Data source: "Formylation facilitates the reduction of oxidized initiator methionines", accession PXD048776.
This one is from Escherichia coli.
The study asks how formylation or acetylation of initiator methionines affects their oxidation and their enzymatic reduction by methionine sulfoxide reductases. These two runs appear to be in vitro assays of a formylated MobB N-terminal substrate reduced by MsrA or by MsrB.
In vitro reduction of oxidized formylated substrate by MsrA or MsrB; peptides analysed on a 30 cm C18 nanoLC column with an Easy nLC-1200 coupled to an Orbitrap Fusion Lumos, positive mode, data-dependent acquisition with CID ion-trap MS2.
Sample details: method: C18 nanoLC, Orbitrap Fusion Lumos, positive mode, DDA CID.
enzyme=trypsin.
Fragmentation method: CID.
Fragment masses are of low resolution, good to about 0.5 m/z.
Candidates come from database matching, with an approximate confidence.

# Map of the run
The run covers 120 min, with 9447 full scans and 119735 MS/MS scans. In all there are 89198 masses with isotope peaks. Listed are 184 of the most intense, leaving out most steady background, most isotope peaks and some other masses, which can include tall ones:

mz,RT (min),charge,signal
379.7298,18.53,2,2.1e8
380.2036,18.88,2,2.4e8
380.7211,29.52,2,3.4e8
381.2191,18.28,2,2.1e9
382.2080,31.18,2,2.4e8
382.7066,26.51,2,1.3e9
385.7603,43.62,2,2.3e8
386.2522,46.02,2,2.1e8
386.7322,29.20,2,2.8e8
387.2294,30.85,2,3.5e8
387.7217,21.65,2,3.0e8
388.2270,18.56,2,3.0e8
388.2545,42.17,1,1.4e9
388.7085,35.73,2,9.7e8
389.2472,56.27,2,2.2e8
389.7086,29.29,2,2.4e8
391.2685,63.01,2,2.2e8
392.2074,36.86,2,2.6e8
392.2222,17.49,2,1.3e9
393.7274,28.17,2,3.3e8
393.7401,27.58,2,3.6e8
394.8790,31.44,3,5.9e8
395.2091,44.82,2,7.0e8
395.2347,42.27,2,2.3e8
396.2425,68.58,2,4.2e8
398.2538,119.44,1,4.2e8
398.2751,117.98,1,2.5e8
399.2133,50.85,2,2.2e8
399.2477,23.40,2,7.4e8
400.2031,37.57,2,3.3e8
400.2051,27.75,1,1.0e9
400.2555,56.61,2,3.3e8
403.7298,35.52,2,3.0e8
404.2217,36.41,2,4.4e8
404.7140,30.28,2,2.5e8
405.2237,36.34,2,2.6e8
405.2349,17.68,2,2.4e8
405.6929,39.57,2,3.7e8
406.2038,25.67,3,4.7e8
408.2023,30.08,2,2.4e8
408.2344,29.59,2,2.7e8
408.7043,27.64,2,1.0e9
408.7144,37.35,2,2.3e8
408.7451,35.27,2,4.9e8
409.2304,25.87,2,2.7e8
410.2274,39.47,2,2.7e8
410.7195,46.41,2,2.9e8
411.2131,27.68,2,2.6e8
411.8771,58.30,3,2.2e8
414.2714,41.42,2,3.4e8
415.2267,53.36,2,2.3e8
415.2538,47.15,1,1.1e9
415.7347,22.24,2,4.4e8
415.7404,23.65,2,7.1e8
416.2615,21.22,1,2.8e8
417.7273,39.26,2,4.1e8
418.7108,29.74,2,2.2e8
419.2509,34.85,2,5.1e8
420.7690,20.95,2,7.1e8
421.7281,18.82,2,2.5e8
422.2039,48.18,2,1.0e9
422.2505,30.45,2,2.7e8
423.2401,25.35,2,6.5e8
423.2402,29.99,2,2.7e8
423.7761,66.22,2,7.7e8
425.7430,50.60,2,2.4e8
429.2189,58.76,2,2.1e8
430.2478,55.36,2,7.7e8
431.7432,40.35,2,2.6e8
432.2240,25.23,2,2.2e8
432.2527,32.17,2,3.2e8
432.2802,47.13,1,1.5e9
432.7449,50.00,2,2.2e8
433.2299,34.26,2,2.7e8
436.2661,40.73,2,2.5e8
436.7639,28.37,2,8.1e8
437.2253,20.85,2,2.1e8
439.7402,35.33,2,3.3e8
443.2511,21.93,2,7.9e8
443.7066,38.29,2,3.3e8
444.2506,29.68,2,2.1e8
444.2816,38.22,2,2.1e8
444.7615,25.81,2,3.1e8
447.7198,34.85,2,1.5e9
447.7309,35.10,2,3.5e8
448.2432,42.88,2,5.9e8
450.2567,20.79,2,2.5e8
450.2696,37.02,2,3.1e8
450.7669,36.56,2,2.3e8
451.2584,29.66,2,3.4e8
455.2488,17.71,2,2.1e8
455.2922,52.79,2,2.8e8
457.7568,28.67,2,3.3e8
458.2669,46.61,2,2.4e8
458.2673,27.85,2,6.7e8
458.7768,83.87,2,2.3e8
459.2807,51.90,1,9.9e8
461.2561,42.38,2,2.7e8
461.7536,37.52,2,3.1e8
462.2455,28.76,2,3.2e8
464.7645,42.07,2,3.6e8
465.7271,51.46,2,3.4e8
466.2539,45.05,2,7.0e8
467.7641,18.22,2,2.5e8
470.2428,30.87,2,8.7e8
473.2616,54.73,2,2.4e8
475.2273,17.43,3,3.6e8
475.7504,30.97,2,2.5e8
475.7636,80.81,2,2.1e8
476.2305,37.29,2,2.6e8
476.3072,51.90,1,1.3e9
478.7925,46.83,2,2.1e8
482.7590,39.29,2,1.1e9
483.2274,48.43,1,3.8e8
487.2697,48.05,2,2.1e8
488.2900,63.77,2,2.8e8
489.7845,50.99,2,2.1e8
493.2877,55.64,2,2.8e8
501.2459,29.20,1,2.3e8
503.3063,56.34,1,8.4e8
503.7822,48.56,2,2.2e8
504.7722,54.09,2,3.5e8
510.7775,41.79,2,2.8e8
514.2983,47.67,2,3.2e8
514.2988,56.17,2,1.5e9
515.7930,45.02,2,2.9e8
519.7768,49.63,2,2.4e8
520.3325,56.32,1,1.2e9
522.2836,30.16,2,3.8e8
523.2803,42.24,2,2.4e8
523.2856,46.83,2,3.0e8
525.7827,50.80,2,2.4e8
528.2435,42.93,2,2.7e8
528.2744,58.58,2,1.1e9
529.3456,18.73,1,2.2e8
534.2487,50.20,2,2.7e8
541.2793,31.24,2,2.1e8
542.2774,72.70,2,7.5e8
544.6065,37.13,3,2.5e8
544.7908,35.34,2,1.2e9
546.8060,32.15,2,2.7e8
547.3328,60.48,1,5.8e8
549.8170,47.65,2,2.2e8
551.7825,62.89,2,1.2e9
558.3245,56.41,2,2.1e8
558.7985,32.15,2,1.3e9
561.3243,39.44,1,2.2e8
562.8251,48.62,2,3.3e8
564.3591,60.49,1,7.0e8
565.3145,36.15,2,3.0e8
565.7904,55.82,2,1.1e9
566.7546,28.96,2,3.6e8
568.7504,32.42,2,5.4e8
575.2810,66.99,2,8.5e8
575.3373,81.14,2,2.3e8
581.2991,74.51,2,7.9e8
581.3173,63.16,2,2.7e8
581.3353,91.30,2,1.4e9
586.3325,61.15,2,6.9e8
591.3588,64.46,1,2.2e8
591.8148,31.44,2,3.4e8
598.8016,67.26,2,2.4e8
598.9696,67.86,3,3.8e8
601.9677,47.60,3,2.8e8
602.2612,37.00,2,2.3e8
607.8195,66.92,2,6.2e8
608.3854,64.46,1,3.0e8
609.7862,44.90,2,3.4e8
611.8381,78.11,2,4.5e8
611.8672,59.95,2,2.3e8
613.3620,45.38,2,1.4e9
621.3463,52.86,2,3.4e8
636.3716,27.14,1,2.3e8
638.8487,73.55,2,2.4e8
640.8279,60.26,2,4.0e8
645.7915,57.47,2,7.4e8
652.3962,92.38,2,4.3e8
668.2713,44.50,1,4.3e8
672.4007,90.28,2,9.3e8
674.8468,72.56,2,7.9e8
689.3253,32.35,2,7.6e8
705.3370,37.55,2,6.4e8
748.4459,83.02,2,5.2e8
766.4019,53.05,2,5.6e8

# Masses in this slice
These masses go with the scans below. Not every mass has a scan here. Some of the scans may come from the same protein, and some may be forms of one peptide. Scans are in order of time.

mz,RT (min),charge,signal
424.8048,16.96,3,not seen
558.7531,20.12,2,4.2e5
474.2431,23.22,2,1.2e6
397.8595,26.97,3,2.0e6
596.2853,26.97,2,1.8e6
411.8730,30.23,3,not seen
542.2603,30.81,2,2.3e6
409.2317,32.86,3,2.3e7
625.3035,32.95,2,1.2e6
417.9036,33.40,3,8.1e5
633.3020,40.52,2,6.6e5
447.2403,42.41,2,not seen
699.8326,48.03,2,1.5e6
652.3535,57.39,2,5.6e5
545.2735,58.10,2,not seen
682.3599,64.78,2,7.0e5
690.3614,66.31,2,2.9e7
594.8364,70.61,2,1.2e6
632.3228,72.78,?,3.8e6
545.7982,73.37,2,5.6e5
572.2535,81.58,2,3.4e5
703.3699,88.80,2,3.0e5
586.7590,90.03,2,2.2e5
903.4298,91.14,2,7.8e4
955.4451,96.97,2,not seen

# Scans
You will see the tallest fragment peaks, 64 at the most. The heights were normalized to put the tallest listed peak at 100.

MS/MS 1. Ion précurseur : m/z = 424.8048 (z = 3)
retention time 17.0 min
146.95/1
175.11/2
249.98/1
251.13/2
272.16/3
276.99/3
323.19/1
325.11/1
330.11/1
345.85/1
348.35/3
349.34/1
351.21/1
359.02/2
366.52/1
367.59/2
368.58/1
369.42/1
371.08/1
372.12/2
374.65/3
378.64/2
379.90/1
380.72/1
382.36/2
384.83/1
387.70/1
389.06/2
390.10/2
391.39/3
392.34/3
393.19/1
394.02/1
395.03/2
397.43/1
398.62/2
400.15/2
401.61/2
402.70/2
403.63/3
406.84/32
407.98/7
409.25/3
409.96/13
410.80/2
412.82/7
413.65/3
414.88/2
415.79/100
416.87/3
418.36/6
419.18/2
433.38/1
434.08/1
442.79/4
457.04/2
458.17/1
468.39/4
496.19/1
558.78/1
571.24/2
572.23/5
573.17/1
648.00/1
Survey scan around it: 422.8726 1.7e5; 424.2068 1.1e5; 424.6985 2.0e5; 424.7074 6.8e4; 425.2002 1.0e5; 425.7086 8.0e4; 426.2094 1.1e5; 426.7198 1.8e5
Leading candidate: not identified

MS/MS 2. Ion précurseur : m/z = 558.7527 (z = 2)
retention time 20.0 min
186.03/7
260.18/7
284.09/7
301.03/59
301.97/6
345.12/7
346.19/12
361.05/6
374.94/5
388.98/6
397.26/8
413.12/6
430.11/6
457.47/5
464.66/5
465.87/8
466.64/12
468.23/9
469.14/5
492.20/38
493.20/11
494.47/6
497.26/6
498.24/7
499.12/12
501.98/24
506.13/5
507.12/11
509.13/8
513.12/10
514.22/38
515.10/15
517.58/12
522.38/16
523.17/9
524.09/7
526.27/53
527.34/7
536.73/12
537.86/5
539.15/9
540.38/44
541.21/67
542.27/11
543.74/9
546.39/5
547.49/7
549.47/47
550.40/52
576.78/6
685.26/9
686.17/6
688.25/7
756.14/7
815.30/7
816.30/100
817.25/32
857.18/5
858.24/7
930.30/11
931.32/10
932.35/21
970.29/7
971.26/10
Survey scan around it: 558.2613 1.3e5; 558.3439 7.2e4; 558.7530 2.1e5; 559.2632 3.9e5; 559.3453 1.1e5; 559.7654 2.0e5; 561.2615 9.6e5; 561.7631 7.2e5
Leading candidate: M(+15.99)H(+15.99)PDQDTLK - 90%
From: Ubiquinone/menaquinone biosynthesis C-methyltransferase UbiE (ubiE, P0A888)
Interpreted peaks: 816.30 is y7; 301.03 is b2; 549.47 is p-H2O²⁺; 817.25 is y7+i; 513.12 is b4; 756.14 is b6; 970.29 is b8; 260.18 is y2; 361.05 is y3; 857.18 is b7

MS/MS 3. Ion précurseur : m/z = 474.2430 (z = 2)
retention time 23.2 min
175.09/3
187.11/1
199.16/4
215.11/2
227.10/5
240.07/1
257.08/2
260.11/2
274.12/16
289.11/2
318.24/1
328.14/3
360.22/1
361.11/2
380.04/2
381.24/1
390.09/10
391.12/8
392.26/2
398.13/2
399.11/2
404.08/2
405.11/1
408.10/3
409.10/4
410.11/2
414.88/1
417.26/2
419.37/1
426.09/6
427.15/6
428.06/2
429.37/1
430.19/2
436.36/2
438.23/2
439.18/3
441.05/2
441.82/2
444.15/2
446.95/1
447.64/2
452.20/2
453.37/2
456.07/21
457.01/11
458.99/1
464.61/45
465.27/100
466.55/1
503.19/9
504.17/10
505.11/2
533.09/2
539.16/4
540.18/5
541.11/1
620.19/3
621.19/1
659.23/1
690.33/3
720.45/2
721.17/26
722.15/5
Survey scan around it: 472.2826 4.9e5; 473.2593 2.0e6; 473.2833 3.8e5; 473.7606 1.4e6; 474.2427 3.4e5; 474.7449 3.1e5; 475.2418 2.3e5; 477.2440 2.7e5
Leading candidate: ILTSEN(+0.98)NR - 90%; ILTSENN(+0.98)R - 5%
From: Riboflavin synthase (ribC, P0AFU8)
Interpreted peaks, assuming the first: 465.27 is p-H2O²⁺; 721.17 is y6; 722.15 is y6+i; 227.10 is b2; 199.16 is a2; 175.09 is y1; 620.19 is y5; 328.14 is b3; 289.11 is y2; 404.08 is y3; 361.11 is y6²⁺; 533.09 is y4; 621.19 is y5+i

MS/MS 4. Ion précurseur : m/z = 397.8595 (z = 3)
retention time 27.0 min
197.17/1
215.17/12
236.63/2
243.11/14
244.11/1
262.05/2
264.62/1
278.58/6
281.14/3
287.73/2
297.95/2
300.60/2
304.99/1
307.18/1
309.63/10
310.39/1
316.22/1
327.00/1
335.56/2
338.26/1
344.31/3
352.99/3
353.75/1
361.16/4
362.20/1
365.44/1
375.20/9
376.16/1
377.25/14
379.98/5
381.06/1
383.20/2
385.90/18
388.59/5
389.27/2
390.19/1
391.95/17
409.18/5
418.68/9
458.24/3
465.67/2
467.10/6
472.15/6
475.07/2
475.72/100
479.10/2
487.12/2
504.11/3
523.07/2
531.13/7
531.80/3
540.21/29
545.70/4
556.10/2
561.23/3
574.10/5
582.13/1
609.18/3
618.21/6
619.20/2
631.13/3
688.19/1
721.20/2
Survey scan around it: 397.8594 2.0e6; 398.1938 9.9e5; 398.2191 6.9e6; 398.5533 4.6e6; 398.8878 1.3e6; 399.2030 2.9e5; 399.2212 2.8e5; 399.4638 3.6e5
Leading candidate: THFTSGGELDK - 99%
From: Thiosulfate-binding protein (cysP, P16700)
Interpreted peaks: 385.90 is b3; 391.95 is p-H2O³⁺; 309.63 is y6²⁺; 375.20 is y3; 618.21 is y6; 409.18 is b8²⁺; 574.10 is b5; 545.70 is y10²⁺; 281.14 is y5²⁺; 561.23 is y5; 631.13 is b6; 504.11 is y4; 287.73 is b5²⁺; 619.20 is y6+i; 376.16 is y3+i

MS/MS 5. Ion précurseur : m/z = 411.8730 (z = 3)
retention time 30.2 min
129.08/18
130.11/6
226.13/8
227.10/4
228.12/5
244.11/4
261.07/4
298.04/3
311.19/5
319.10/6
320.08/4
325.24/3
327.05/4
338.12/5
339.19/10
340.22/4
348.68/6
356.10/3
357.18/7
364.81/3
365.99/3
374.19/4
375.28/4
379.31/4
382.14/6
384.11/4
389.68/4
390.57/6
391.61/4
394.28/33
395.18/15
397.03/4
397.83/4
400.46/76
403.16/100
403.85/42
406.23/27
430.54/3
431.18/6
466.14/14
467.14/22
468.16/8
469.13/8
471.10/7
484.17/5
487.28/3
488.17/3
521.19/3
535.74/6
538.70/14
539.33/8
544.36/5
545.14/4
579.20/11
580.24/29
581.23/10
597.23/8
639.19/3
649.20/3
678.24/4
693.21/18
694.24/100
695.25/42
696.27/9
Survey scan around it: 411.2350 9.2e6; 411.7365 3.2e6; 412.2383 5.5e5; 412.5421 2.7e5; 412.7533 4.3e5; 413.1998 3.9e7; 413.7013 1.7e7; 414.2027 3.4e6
Leading candidate: HFSVNQM(+15.99)INK - 95%
From: Tyrosine--tRNA ligase (tyrS, P0AGK0)
Interpreted peaks: 406.23 is p-H2O³⁺; 129.08 is y1-H2O; 471.10 is b4; 374.19 is y3; 521.19 is y4

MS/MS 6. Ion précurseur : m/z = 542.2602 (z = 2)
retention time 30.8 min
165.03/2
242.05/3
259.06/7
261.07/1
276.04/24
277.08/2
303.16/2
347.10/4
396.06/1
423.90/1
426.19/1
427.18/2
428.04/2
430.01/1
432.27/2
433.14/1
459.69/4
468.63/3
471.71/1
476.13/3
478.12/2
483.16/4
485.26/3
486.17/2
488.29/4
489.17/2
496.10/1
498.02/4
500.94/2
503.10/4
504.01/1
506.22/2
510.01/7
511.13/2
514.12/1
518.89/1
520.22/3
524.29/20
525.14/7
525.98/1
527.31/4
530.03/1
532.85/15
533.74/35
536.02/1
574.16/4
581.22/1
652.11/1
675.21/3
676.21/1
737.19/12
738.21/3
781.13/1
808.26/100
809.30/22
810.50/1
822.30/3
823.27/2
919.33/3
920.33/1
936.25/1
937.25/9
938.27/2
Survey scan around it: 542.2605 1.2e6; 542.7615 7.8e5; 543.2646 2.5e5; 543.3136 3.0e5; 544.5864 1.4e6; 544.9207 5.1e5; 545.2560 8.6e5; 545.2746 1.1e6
Leading candidate: FQAM(+31.99)AAEGVK - 90%
From: FKBP-type 22 kDa peptidyl-prolyl cis-trans isomerase (fklB, P0A9L3)
Interpreted peaks: 808.26 is y8; 276.04 is b2; 809.30 is y8+i; 532.85 is p-H2O²⁺; 737.19 is y7; 937.25 is b9; 259.06 is b2-NH3; 510.01 is b4; 574.16 is y6; 347.10 is b3; 503.10 is y5; 468.63 is y9²⁺; 738.21 is y7+i; 485.26 is y5-H2O; 938.27 is b9+i; 303.16 is y3; 511.13 is b4+i; 504.01 is y5+i

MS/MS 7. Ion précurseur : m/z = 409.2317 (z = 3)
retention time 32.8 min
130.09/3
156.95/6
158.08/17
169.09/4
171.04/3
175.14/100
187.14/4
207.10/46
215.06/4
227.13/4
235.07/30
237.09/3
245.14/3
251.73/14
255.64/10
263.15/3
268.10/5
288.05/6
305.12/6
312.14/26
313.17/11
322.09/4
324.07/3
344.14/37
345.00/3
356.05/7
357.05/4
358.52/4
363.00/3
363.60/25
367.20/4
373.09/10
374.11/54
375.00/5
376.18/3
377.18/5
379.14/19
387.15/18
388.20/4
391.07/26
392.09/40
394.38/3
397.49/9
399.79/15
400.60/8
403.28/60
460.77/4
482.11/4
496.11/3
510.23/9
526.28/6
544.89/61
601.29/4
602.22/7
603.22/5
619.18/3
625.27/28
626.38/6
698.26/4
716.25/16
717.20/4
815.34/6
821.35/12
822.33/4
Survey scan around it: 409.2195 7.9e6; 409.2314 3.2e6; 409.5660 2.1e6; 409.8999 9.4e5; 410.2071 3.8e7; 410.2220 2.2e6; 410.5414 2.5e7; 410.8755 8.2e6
Leading candidate: HPAVPVDVVHR - 99%
From: FKBP-type 22 kDa peptidyl-prolyl cis-trans isomerase (fklB, P0A9L3)
Interpreted peaks: 175.14 is y1; 544.89 is y10²⁺; 403.28 is p-H2O³⁺; 207.10 is a2; 235.07 is b2; 625.27 is y5; 312.14 is y2; 363.60 is y10³⁺; 387.15 is b4-H2O; 158.08 is y1-NH3; 716.25 is b7; 251.73 is b5²⁺; 821.35 is y7; 255.64 is y4²⁺; 510.23 is y4; 288.05 is b3-H2O; 815.34 is b8; 626.38 is y5+i; 526.28 is b10²⁺; 698.26 is b7-H2O; 388.20 is b4-H2O+i; 601.29 is b6; 717.20 is b7+i; 822.33 is y7+i; 460.77 is y8²⁺

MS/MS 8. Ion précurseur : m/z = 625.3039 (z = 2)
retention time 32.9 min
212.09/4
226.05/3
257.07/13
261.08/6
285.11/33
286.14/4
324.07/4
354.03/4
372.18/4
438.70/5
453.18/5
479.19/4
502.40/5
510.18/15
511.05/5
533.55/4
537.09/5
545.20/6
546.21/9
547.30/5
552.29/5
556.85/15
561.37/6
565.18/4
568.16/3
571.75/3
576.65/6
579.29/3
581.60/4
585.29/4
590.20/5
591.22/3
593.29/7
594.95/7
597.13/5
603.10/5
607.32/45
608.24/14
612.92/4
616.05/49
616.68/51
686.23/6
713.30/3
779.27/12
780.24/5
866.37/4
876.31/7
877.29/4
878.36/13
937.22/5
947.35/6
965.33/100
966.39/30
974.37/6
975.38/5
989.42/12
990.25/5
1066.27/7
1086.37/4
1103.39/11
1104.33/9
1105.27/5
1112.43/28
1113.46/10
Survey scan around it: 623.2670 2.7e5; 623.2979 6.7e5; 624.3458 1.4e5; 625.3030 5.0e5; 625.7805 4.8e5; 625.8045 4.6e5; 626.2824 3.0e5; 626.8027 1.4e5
Leading candidate: HFSVNQM(+31.99)INK - 90%
From: Tyrosine--tRNA ligase (tyrS, P0AGK0)
Interpreted peaks: 965.33 is y8; 616.68 is p-H2O²⁺; 285.11 is b2; 966.39 is y8+i; 1112.43 is y9; 556.85 is y9²⁺; 257.07 is a2; 878.36 is y7; 779.27 is y6; 989.42 is b8; 1103.39 is b9; 1113.46 is y9+i; 1104.33 is b9+i; 876.31 is b7; 947.35 is y8-H2O; 261.08 is y2; 990.25 is b8+i; 537.09 is y4; 453.18 is b4-H2O; 780.24 is y6+i; 585.29 is b5; 877.29 is b7+i; 372.18 is b3; 1086.37 is b9-NH3; 354.03 is b3-H2O; 568.16 is b5-NH3; 713.30 is b6

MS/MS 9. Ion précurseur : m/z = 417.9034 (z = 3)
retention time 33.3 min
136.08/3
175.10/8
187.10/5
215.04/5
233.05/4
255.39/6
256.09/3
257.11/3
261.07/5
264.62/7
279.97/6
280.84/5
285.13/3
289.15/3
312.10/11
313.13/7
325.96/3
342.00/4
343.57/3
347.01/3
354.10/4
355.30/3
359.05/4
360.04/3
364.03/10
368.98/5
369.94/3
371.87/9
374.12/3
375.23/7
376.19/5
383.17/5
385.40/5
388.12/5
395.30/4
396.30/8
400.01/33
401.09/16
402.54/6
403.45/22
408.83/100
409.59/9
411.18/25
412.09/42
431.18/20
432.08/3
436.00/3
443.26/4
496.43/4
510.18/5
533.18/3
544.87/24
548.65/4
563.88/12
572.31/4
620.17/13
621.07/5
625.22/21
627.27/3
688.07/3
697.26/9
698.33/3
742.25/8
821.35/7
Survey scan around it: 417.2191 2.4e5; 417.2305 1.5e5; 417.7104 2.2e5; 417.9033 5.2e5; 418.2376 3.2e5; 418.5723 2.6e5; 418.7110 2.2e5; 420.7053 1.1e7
Against scan 7, the neutral mass is about 26.02 Da heavier. Recurring here: scan 7's y1, y2, y5, y7 and y10²⁺. Shifted by that mass, divided by the ion's charge: scan 7's b2 to 261.07, b5²⁺ to 264.62, b6 to 627.27, b7 to 742.25.
Leading candidate: (+26.02)-HPAVPVDVVHR - 80%
From: FKBP-type 22 kDa peptidyl-prolyl cis-trans isomerase (fklB, P0A9L3), if the peptide is right
Interpreted peaks: 412.09 is p-H2O³⁺; 411.18 is y3; 544.87 is y10²⁺; 625.22 is y5; 431.18 is b4; 312.10 is y2; 371.87 is b7²⁺; 742.25 is b7; 175.10 is y1; 264.62 is b5²⁺; 821.35 is y7; 261.07 is b2; 233.05 is a2; 136.08 is a1; 432.08 is b4+i; 627.27 is b6

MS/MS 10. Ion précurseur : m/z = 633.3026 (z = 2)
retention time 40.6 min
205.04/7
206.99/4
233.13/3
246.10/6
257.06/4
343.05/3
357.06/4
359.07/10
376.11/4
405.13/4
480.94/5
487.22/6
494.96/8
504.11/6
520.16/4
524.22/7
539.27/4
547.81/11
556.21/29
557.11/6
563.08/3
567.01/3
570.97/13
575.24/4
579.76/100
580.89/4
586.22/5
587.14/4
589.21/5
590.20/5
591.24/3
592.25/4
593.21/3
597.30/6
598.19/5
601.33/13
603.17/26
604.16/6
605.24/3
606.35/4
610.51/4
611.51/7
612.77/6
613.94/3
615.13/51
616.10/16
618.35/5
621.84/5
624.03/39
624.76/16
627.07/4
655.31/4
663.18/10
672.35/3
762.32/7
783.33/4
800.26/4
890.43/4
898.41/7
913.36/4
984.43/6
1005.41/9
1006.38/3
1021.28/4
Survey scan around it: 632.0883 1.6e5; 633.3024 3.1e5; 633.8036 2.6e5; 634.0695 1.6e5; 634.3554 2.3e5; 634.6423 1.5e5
Leading candidate: unidentified

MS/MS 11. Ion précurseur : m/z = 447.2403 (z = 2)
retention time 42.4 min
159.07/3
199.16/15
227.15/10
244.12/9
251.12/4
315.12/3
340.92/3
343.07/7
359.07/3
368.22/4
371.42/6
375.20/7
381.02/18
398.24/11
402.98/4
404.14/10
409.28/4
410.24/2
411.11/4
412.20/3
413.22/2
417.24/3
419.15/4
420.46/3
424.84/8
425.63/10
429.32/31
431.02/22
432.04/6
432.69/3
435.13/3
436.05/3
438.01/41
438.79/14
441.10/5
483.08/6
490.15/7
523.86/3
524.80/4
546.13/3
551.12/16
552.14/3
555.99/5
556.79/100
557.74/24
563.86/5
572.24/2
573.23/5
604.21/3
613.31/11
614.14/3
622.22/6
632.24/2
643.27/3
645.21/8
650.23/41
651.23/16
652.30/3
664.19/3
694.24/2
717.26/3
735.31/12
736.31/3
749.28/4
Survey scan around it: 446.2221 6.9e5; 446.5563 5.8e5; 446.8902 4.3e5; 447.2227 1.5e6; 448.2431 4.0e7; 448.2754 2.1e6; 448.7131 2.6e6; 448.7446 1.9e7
Leading candidate: no peptide assigned

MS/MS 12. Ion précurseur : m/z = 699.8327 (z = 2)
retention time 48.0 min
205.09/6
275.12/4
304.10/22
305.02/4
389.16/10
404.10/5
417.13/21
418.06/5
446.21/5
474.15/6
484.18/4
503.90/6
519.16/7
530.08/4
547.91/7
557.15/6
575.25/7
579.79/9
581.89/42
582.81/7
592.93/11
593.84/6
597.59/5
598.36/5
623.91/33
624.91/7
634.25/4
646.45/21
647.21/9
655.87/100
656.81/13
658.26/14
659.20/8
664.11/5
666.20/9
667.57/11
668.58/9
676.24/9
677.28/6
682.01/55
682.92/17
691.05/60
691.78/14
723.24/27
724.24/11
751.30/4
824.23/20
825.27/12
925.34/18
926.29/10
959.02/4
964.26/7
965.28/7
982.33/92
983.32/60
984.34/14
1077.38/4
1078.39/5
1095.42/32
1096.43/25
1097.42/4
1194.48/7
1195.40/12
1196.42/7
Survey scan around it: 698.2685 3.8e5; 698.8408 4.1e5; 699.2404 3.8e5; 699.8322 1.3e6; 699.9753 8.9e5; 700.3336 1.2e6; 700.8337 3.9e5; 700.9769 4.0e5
Leading candidate: GM(+15.99)VIGTTGFDEAGK - 99%
From: 4-hydroxy-tetrahydrodipicolinate reductase (dapB, P58209)
Interpreted peaks: 982.33 is y10; 983.32 is y10+i; 691.05 is p-H2O²⁺; 1095.42 is y11; 723.24 is y7; 1096.43 is y11+i; 304.10 is b3; 417.13 is b4; 824.23 is y8; 925.34 is y9; 658.26 is b7-H2O; 1195.40 is b12; 825.27 is y8+i; 724.24 is y7+i; 389.16 is a4; 926.29 is y9+i; 666.20 is y6; 676.24 is b7; 1194.48 is y12; 964.26 is y10-H2O; 519.16 is y5; 1196.42 is b12+i; 575.25 is b6; 205.09 is b2; 474.15 is b5; 557.15 is b6-H2O; 1078.39 is y11-NH3; 404.10 is y4; 418.06 is b4+i; 446.21 is a5; 275.12 is y3; 1077.38 is y11-H2O

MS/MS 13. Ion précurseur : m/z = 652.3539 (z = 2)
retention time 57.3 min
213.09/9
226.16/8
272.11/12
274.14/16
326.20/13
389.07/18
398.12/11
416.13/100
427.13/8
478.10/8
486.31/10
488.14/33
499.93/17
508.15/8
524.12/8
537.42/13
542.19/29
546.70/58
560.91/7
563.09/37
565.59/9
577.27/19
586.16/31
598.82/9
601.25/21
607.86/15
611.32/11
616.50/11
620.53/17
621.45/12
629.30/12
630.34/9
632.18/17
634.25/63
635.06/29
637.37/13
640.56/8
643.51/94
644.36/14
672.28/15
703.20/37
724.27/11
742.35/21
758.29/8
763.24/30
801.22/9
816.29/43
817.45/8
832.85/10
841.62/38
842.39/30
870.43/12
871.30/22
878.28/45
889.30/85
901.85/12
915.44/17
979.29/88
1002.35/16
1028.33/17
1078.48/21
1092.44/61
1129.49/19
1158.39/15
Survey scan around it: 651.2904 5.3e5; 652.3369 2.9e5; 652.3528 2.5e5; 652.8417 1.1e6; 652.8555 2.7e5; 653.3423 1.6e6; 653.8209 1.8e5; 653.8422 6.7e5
Leading candidate: (+26.02)-AQYVLAEQVTR - 80%
From: Tyrosine--tRNA ligase (tyrS, P0AGK0), if the peptide is right
Interpreted peaks: 643.51 is p-H2O²⁺; 816.29 is y7; 703.20 is y6; 488.14 is b4; 1078.48 is y9; 601.25 is b5; 1129.49 is b10; 389.07 is b3; 915.44 is y8; 1028.33 is b9; 632.18 is y5; 672.28 is b6; 801.22 is b7; 226.16 is b2; 817.45 is y7+i

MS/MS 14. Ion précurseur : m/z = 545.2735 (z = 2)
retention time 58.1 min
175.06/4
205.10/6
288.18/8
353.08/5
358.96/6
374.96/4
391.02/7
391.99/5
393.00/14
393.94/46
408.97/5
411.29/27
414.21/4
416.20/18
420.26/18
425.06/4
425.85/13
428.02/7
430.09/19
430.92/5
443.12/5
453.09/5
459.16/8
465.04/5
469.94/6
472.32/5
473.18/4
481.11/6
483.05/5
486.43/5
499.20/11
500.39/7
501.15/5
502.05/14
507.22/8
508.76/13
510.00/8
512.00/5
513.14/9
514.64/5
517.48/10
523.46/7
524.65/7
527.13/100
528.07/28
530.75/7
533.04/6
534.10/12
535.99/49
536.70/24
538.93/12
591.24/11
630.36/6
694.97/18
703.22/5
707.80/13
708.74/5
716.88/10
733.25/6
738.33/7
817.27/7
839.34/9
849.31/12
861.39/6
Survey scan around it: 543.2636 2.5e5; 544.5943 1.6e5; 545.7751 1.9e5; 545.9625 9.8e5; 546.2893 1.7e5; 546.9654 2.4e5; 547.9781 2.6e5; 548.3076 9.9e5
Leading candidate: YSTM(+15.99)GFLVR - 99%
From: Thiosulfate-binding protein (cysP, P16700)
Interpreted peaks: 535.99 is p-H2O²⁺; 411.29 is y7-H2O²⁺; 420.26 is y7²⁺; 534.10 is y4; 591.24 is y5; 499.20 is b4; 839.34 is y7; 738.33 is y6; 481.11 is b4-H2O; 703.22 is b6; 175.06 is y1

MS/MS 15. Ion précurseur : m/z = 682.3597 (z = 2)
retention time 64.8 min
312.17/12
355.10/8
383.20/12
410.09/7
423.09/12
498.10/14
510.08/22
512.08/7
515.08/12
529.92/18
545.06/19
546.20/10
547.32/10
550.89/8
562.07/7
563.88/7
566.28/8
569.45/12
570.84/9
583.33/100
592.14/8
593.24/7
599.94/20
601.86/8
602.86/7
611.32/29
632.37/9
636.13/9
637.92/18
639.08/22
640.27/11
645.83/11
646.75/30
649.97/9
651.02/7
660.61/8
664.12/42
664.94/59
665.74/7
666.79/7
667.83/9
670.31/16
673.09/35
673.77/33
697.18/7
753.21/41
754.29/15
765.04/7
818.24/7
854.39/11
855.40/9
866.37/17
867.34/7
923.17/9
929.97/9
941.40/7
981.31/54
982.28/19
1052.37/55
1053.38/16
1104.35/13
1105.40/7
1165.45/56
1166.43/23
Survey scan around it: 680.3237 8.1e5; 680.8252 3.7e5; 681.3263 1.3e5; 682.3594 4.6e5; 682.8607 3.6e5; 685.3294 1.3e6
Leading candidate: VVLADINESM(+31.99)LK - 90%
From: Ubiquinone/menaquinone biosynthesis C-methyltransferase UbiE (ubiE, P0A888)
Interpreted peaks: 583.33 is y10²⁺; 1165.45 is y10; 1052.37 is y9; 981.31 is y8; 753.21 is y6; 673.09 is p-H2O²⁺; 611.32 is b6; 1166.43 is y10+i; 510.08 is y4; 639.08 is y5; 982.28 is y8+i; 866.37 is y7; 1053.38 is y9+i; 754.29 is y6+i; 498.10 is b5; 1104.35 is b10; 312.17 is b3; 383.20 is b4; 423.09 is y3; 854.39 is b8; 640.27 is y5+i; 355.10 is a4; 867.34 is y7+i; 941.40 is b9; 1105.40 is b10+i

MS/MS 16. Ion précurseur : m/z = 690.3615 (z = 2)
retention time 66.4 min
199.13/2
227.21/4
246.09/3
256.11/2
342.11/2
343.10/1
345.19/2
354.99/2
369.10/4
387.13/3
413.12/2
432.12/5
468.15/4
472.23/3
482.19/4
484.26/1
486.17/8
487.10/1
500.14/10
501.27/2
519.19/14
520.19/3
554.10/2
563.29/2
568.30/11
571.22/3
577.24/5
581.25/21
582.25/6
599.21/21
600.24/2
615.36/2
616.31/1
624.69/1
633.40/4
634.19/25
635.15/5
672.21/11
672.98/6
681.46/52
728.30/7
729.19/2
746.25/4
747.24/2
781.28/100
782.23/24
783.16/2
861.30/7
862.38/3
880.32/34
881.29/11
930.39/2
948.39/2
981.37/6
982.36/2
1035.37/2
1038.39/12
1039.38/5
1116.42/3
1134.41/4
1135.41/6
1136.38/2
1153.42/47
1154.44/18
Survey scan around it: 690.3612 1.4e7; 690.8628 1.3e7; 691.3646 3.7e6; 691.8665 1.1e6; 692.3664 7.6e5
Leading candidate: LIDGTVFDSSVAR - 99%
From: FKBP-type 22 kDa peptidyl-prolyl cis-trans isomerase (fklB, P0A9L3)
Interpreted peaks: 781.28 is y7; 681.46 is p-H2O²⁺; 1153.42 is y11; 880.32 is y8; 634.19 is y6; 782.23 is y7+i; 581.25 is b6-H2O; 599.21 is b6; 1154.44 is y11+i; 519.19 is y5; 1038.39 is y10; 881.29 is y8+i; 568.30 is y11-H2O²⁺; 500.14 is b5; 861.30 is b8; 728.30 is b7-H2O; 981.37 is y9; 582.25 is b6-H2O+i; 1135.41 is y11-H2O; 577.24 is y11²⁺; 432.12 is y4; 635.15 is y6+i; 1039.38 is y10+i; 746.25 is b7; 482.19 is b5-H2O; 1134.41 is b11; 472.23 is a5; 571.22 is a6; 246.09 is y2; 520.19 is y5+i; 1116.42 is b11-H2O; 345.19 is y3; 501.27 is b5+i; 600.24 is b6+i; 342.11 is b3; 199.13 is a2; 930.39 is b9-H2O; 948.39 is b9; 1035.37 is b10; 729.19 is b7-H2O+i; 982.36 is y9+i; 747.24 is b7+i

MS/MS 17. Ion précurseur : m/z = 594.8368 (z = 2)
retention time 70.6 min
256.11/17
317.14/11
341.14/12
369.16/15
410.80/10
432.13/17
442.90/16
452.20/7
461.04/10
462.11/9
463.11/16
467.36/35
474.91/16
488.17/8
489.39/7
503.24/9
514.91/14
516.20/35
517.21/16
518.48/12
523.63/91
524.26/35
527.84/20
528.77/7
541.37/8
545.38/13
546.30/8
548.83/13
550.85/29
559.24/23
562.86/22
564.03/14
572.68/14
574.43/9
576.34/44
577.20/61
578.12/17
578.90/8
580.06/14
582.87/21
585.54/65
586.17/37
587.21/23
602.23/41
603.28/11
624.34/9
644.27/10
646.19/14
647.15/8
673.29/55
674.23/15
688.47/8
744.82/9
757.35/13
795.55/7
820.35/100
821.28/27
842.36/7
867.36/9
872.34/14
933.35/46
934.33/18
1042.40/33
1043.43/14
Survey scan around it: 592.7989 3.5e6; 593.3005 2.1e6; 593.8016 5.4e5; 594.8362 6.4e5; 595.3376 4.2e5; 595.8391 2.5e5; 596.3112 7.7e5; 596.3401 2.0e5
Leading candidate: AALLM(+15.99)AGLDGIK - 99%
From: Glutamine synthetase (glnA, P0A9C7)
Interpreted peaks: 820.35 is y8; 523.63 is y10²⁺; 585.54 is p-H2O²⁺; 673.29 is y7; 933.35 is y9; 602.23 is y6; 467.36 is y9²⁺; 516.20 is b5; 1042.40 is b11; 821.28 is y8+i; 559.24 is y11²⁺ or a6; 934.33 is y9+i; 432.13 is y4; 256.11 is b3; 517.21 is b5+i; 674.23 is y7+i; 369.16 is b4; 1043.43 is b11+i; 872.34 is b9; 545.38 is y5; 757.35 is b8; 341.14 is a4; 317.14 is y3; 603.28 is y6+i; 410.80 is y8²⁺; 644.27 is b7; 488.17 is a5

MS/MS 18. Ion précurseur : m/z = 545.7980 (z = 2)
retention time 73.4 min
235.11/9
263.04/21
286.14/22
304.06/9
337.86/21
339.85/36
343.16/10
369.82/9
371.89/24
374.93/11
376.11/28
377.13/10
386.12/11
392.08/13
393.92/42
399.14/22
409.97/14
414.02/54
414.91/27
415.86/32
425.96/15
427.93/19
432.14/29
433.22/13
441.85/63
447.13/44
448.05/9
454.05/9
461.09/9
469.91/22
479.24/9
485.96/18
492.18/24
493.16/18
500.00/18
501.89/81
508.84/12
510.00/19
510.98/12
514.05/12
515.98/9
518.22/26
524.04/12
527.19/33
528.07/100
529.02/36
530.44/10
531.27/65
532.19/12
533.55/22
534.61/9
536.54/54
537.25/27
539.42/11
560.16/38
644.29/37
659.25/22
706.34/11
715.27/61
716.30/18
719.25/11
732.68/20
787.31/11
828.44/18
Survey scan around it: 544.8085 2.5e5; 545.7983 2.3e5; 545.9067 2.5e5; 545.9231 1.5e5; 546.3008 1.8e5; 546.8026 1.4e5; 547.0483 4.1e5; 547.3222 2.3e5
Leading candidate: DFIAIVQER - 99%
From: Hca operon transcriptional activator HcaR (hcaR, Q47141) (or a close relative)
Interpreted peaks: 531.27 is y4; 715.27 is y6; 536.54 is p-H2O²⁺; 447.13 is b4; 560.16 is b5; 644.29 is y5; 432.14 is y3; 376.11 is b3; 659.25 is b6; 263.04 is b2; 828.44 is y7; 716.30 is y6+i; 532.19 is y4+i; 787.31 is b7; 377.13 is b3+i; 304.06 is y2; 448.05 is b4+i; 235.11 is a2

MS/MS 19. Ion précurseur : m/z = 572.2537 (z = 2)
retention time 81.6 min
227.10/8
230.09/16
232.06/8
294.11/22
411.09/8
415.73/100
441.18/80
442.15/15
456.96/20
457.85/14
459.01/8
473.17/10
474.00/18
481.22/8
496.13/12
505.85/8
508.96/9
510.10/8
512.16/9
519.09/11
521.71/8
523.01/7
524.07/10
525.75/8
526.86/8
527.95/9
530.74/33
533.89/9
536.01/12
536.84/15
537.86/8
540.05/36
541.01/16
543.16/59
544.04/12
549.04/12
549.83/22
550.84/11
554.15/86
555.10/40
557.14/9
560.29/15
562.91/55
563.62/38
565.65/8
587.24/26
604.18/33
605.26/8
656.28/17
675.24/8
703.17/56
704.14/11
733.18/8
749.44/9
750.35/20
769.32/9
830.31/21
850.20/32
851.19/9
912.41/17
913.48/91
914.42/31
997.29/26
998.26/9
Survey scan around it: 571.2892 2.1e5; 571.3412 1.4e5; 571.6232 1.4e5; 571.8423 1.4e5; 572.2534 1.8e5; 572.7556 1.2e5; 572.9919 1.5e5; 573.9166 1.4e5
Leading candidate: (-17.03)-QSDPEYFFK - 99%
From: Tyrosine--tRNA ligase (tyrS, P0AGK0)
Interpreted peaks: 415.73 is y6²⁺; 441.18 is y3; 703.17 is b6; 562.91 is p-H2O²⁺; 540.05 is b5; 604.18 is y4; 850.20 is b7; 587.24 is y4-NH3; 997.29 is b8; 294.11 is y2; 830.31 is y6; 541.01 is b5+i; 442.15 is y3+i; 704.14 is b6+i; 473.17 is y7²⁺; 851.19 is b7+i; 998.26 is b8+i; 411.09 is b4; 733.18 is y5; 605.26 is y4+i; 675.24 is a6; 523.01 is b5-NH3

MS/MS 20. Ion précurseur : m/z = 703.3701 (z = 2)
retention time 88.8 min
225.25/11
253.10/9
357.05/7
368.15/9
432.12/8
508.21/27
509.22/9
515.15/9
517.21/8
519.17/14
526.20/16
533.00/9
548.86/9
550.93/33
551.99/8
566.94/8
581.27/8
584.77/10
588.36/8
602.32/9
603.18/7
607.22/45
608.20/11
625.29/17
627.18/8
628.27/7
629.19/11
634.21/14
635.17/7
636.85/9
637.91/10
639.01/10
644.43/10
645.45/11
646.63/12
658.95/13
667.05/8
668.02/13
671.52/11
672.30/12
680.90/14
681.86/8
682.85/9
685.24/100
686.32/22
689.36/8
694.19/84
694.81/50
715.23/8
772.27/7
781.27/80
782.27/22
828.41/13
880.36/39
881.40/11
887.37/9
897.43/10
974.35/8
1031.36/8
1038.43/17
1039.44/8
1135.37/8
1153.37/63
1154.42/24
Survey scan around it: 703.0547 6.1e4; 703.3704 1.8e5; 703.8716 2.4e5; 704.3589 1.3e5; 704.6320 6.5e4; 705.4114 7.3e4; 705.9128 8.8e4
Against scan 16, this peptide measures about 26.02 Da heavier. Recurring here: that scan's y4, y5, y6, y7, y8, y10 and y11. Moved by the same mass: scan 16's b3 to 368.15, b5 to 526.20, b6 to 625.29, b7 to 772.27, b8 to 887.37.
Leading candidate: (+26.02)-LIDGTVFDSSVAR - 70%
From: FKBP-type 22 kDa peptidyl-prolyl cis-trans isomerase (fklB, P0A9L3), if the peptide is right
Interpreted peaks: 694.19 is p-H2O²⁺; 781.27 is y7; 1153.37 is y11; 607.22 is b6-H2O; 880.36 is y8; 508.21 is b5-H2O; 1154.42 is y11+i; 782.27 is y7+i; 1038.43 is y10; 625.29 is b6; 526.20 is b5; 634.21 is y6; 519.17 is y5; 225.25 is a2; 608.20 is b6-H2O+i; 881.40 is y8+i; 253.10 is b2; 509.22 is b5-H2O+i; 368.15 is b3; 887.37 is b8; 1039.44 is y10+i; 974.35 is b9; 1135.37 is y11-H2O; 432.12 is y4; 772.27 is b7; 635.17 is y6+i

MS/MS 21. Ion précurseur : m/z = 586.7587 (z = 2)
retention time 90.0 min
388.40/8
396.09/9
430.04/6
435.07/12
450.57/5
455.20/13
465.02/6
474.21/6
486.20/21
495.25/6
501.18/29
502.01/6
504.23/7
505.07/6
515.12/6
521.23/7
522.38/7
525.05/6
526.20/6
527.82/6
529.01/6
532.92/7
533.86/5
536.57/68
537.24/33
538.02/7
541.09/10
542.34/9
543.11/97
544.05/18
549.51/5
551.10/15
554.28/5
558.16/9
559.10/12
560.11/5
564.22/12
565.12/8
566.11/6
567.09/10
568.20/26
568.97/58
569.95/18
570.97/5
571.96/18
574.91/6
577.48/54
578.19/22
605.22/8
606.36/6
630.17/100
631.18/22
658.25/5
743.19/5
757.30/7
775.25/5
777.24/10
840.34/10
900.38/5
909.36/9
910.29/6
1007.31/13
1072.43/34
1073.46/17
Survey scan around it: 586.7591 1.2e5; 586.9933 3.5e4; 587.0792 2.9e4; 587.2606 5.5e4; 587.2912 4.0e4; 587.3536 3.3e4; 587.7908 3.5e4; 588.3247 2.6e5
Leading candidate: EDQGISFTEF - 90%
From: Tyrosine--tRNA ligase (tyrS, P0AGK0)
Interpreted peaks: 630.17 is y5; 543.11 is y4 or b5; 577.48 is p-H2O²⁺; 631.18 is y5+i; 1007.31 is b9; 777.24 is b7; 396.09 is y3; 430.04 is b4; 515.12 is a5; 743.19 is y6

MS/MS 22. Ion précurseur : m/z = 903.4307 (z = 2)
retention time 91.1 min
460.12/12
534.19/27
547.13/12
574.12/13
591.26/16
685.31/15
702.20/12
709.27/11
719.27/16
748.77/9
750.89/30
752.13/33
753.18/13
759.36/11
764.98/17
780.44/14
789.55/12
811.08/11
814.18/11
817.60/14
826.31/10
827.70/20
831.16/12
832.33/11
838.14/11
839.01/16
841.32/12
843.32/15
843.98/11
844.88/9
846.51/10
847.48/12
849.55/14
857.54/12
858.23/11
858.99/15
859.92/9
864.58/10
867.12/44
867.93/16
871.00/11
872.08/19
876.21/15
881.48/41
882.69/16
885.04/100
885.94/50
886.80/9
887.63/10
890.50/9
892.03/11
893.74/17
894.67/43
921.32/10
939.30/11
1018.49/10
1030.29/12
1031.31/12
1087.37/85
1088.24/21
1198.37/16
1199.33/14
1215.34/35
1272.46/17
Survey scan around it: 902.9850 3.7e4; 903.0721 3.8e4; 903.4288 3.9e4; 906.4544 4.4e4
Leading candidate: SYNLLQGYDFAC(+57.02)LNK - 99%
From: Tyrosine--tRNA ligase (tyrS, P0AGK0)
Interpreted peaks: 1087.37 is y9; 867.12 is y7; 894.67 is p-H2O²⁺; 1215.34 is y10; 752.13 is y6; 534.19 is y4; 1088.24 is y9+i; 1272.46 is b11; 867.93 is y7+i; 1198.37 is y10-NH3; 719.27 is b6; 591.26 is b5; 1199.33 is y10-NH3+i; 574.12 is b5-NH3; 753.18 is y6+i; 1030.29 is y8; 460.12 is b4-H2O; 702.20 is b6-NH3; 939.30 is b8; 921.32 is b8-H2O

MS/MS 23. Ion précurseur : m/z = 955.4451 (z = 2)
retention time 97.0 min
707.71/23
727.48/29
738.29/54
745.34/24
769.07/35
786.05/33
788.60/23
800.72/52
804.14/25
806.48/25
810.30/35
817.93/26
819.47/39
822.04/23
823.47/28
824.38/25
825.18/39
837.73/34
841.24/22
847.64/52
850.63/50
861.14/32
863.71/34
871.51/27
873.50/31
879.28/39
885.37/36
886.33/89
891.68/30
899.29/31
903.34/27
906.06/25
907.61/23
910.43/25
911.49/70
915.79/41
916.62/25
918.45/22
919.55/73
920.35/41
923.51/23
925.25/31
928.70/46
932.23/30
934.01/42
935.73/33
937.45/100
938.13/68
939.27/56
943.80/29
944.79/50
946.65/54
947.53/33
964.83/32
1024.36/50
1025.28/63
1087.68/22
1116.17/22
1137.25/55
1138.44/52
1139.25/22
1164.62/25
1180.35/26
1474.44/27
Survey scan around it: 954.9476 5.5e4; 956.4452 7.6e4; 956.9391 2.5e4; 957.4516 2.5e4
Leading candidate: no confident match

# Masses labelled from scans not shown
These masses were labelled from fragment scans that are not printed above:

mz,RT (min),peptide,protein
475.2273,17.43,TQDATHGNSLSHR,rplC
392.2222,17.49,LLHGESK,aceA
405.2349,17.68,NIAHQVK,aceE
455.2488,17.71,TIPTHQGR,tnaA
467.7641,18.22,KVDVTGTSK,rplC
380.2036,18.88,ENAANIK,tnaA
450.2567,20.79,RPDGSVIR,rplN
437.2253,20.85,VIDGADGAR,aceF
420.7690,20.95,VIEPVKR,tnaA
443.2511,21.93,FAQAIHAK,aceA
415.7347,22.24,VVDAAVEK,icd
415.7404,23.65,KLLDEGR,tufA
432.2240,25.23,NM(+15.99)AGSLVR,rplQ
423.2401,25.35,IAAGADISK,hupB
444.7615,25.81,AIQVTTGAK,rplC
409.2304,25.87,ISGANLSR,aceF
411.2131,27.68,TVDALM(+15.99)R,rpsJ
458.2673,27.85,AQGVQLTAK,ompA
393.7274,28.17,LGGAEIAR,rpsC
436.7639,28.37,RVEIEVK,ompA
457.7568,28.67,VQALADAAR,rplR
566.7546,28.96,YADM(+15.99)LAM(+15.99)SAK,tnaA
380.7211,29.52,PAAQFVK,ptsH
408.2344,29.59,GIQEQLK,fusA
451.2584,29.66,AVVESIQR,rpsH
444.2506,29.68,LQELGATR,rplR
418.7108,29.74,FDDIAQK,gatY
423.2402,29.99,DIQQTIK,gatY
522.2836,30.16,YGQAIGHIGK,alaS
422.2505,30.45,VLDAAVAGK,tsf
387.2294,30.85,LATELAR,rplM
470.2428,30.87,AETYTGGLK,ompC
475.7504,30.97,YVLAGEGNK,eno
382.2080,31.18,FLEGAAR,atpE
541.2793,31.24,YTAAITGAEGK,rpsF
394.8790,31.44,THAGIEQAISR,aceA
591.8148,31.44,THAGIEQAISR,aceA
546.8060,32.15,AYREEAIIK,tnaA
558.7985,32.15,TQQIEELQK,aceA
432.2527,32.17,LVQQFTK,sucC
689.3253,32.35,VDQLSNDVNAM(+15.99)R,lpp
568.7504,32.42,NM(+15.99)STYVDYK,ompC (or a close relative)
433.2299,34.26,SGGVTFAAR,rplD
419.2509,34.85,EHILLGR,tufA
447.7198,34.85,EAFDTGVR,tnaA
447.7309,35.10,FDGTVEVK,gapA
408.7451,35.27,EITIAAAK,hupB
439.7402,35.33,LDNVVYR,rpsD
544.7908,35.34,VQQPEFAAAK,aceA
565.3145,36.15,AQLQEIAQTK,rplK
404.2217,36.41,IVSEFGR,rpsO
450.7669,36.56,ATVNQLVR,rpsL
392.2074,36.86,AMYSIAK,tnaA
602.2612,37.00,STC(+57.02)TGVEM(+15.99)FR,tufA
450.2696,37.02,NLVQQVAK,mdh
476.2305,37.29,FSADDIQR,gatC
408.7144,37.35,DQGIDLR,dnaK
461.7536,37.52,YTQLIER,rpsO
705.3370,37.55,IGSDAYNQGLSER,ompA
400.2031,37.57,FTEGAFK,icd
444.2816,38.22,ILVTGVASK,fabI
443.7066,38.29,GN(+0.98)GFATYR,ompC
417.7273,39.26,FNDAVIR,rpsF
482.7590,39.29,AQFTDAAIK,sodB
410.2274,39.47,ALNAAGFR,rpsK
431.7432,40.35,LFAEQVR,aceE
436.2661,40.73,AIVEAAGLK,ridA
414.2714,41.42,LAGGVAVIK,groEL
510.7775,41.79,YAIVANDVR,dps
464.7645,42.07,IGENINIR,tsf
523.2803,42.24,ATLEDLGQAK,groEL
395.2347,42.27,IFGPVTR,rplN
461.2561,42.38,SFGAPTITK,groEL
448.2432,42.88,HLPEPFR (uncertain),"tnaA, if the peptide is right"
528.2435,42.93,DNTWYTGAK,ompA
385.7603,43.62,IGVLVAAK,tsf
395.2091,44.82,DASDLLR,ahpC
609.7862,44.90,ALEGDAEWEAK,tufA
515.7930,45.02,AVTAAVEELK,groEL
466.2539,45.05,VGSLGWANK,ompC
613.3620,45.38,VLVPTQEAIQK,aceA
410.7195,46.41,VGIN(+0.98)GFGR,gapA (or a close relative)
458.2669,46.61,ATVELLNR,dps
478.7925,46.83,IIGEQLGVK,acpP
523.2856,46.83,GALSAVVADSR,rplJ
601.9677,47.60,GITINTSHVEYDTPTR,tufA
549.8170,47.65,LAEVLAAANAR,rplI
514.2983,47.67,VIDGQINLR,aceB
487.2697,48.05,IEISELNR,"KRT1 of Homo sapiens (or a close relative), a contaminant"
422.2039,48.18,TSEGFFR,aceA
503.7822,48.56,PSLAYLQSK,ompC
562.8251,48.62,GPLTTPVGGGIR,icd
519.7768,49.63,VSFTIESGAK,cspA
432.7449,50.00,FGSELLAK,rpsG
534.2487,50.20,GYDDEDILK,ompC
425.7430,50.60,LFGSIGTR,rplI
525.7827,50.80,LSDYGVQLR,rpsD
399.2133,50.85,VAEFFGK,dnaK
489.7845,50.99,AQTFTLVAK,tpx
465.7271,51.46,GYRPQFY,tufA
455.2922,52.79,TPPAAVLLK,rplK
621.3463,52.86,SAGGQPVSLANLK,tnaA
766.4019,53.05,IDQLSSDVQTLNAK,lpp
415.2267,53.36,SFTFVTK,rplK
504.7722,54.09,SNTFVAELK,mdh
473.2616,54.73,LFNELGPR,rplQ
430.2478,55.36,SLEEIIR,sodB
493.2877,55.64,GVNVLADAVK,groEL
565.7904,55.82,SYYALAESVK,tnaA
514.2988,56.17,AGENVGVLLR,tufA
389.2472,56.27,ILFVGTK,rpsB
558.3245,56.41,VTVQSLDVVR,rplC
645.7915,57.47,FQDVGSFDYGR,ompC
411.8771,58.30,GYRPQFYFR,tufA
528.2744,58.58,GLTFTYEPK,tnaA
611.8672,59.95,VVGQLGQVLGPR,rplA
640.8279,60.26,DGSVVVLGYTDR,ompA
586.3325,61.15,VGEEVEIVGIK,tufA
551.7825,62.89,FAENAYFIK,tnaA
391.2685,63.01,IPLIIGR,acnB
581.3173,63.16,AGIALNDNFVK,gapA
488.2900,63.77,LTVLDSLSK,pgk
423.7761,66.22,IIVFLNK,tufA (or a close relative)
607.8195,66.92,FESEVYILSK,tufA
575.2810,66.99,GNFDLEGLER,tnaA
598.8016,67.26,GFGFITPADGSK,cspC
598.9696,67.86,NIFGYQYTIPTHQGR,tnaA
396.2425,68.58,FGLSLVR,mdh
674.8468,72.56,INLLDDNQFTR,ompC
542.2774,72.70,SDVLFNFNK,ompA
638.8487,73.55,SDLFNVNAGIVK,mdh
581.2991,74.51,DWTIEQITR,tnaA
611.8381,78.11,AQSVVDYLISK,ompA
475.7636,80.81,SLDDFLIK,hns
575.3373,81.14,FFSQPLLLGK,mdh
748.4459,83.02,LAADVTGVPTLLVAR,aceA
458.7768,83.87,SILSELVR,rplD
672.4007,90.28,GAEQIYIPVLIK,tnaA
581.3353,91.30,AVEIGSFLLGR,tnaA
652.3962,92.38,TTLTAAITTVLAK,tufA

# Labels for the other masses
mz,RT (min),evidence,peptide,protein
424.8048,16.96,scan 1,unknown,-
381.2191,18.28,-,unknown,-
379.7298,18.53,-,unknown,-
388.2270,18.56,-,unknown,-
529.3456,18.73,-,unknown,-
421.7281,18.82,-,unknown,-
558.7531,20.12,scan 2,M(+15.99)H(+15.99)PDQDTLK,ubiE
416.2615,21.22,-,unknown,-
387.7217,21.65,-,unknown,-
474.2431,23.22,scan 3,ILTSEN(+0.98)NR (site uncertain),ribC
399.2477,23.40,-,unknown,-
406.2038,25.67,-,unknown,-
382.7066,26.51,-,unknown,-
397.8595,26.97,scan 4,THFTSGGELDK,cysP
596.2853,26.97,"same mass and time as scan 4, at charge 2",THFTSGGELDK,cysP
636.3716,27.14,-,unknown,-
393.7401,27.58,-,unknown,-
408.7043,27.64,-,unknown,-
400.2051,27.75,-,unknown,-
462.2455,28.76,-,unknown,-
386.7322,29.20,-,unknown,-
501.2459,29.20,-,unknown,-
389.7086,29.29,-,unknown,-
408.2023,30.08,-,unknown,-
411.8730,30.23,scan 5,HFSVNQM(+15.99)INK,tyrS
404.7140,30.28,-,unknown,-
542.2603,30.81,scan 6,FQAM(+31.99)AAEGVK,fklB
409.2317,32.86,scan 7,HPAVPVDVVHR,fklB
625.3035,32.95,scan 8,HFSVNQM(+31.99)INK,tyrS
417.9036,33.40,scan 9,(+26.02)-HPAVPVDVVHR (uncertain),"fklB, if the peptide is right"
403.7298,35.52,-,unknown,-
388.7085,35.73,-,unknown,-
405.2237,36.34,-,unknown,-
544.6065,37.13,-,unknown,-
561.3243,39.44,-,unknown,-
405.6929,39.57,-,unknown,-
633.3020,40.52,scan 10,unknown,-
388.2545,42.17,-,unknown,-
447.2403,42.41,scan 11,unknown,-
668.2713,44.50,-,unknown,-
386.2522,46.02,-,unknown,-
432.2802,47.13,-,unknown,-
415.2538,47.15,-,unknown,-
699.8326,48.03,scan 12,GM(+15.99)VIGTTGFDEAGK,dapB
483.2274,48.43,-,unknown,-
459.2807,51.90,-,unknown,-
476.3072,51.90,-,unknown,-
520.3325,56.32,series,"probably a PEG-type polymer or detergent, one of a series with steps of C2H4O",-
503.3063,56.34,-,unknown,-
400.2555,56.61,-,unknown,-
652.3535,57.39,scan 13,(+26.02)-AQYVLAEQVTR (uncertain),"tyrS, if the peptide is right"
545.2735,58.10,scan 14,YSTM(+15.99)GFLVR,cysP
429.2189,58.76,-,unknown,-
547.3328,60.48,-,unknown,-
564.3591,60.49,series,"probably a PEG-type polymer or detergent, one of a series with steps of C2H4O",-
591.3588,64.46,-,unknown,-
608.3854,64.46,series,"probably a PEG-type polymer or detergent, one of a series with steps of C2H4O",-
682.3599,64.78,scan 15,VVLADINESM(+31.99)LK,ubiE
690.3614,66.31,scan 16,LIDGTVFDSSVAR,fklB
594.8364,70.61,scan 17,AALLM(+15.99)AGLDGIK,glnA
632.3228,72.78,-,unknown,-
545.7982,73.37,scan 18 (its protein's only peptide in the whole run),DFIAIVQER,hcaR (or a close relative) (rests on one peptide)
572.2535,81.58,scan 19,(-17.03)-QSDPEYFFK,tyrS
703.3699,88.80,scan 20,(+26.02)-LIDGTVFDSSVAR (uncertain),"fklB, if the peptide is right"
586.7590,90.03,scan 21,EDQGISFTEF,tyrS
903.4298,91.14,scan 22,SYNLLQGYDFAC(+57.02)LNK,tyrS
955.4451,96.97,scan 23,unknown,-
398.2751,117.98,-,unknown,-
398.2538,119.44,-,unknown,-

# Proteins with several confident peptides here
- Scans 2 and 15: 2 peptides of Ubiquinone/menaquinone biosynthesis C-methyltransferase UbiE (ubiE, P0A888). These scans cover residues 91-102 and 214-222 of its 251 residues.
- Scans 4 and 14: 2 peptides of Thiosulfate-binding protein (cysP, P16700). These scans cover residues 119-127 and 321-331 of its 338 residues.
- Scans 5, 8, 19, 21 and 22: 4 peptides of Tyrosine--tRNA ligase (tyrS, P0AGK0). These scans cover residues 145-154, 164-188 and 391-399 of its 424 residues. Scan 13 may belong here too.
- Scans 6, 7 and 16: 3 peptides of FKBP-type 22 kDa peptidyl-prolyl cis-trans isomerase (fklB, P0A9L3). These scans cover residues 50-60, 77-86 and 131-143 of its 206 residues. Scans 9 and 20 may belong here too.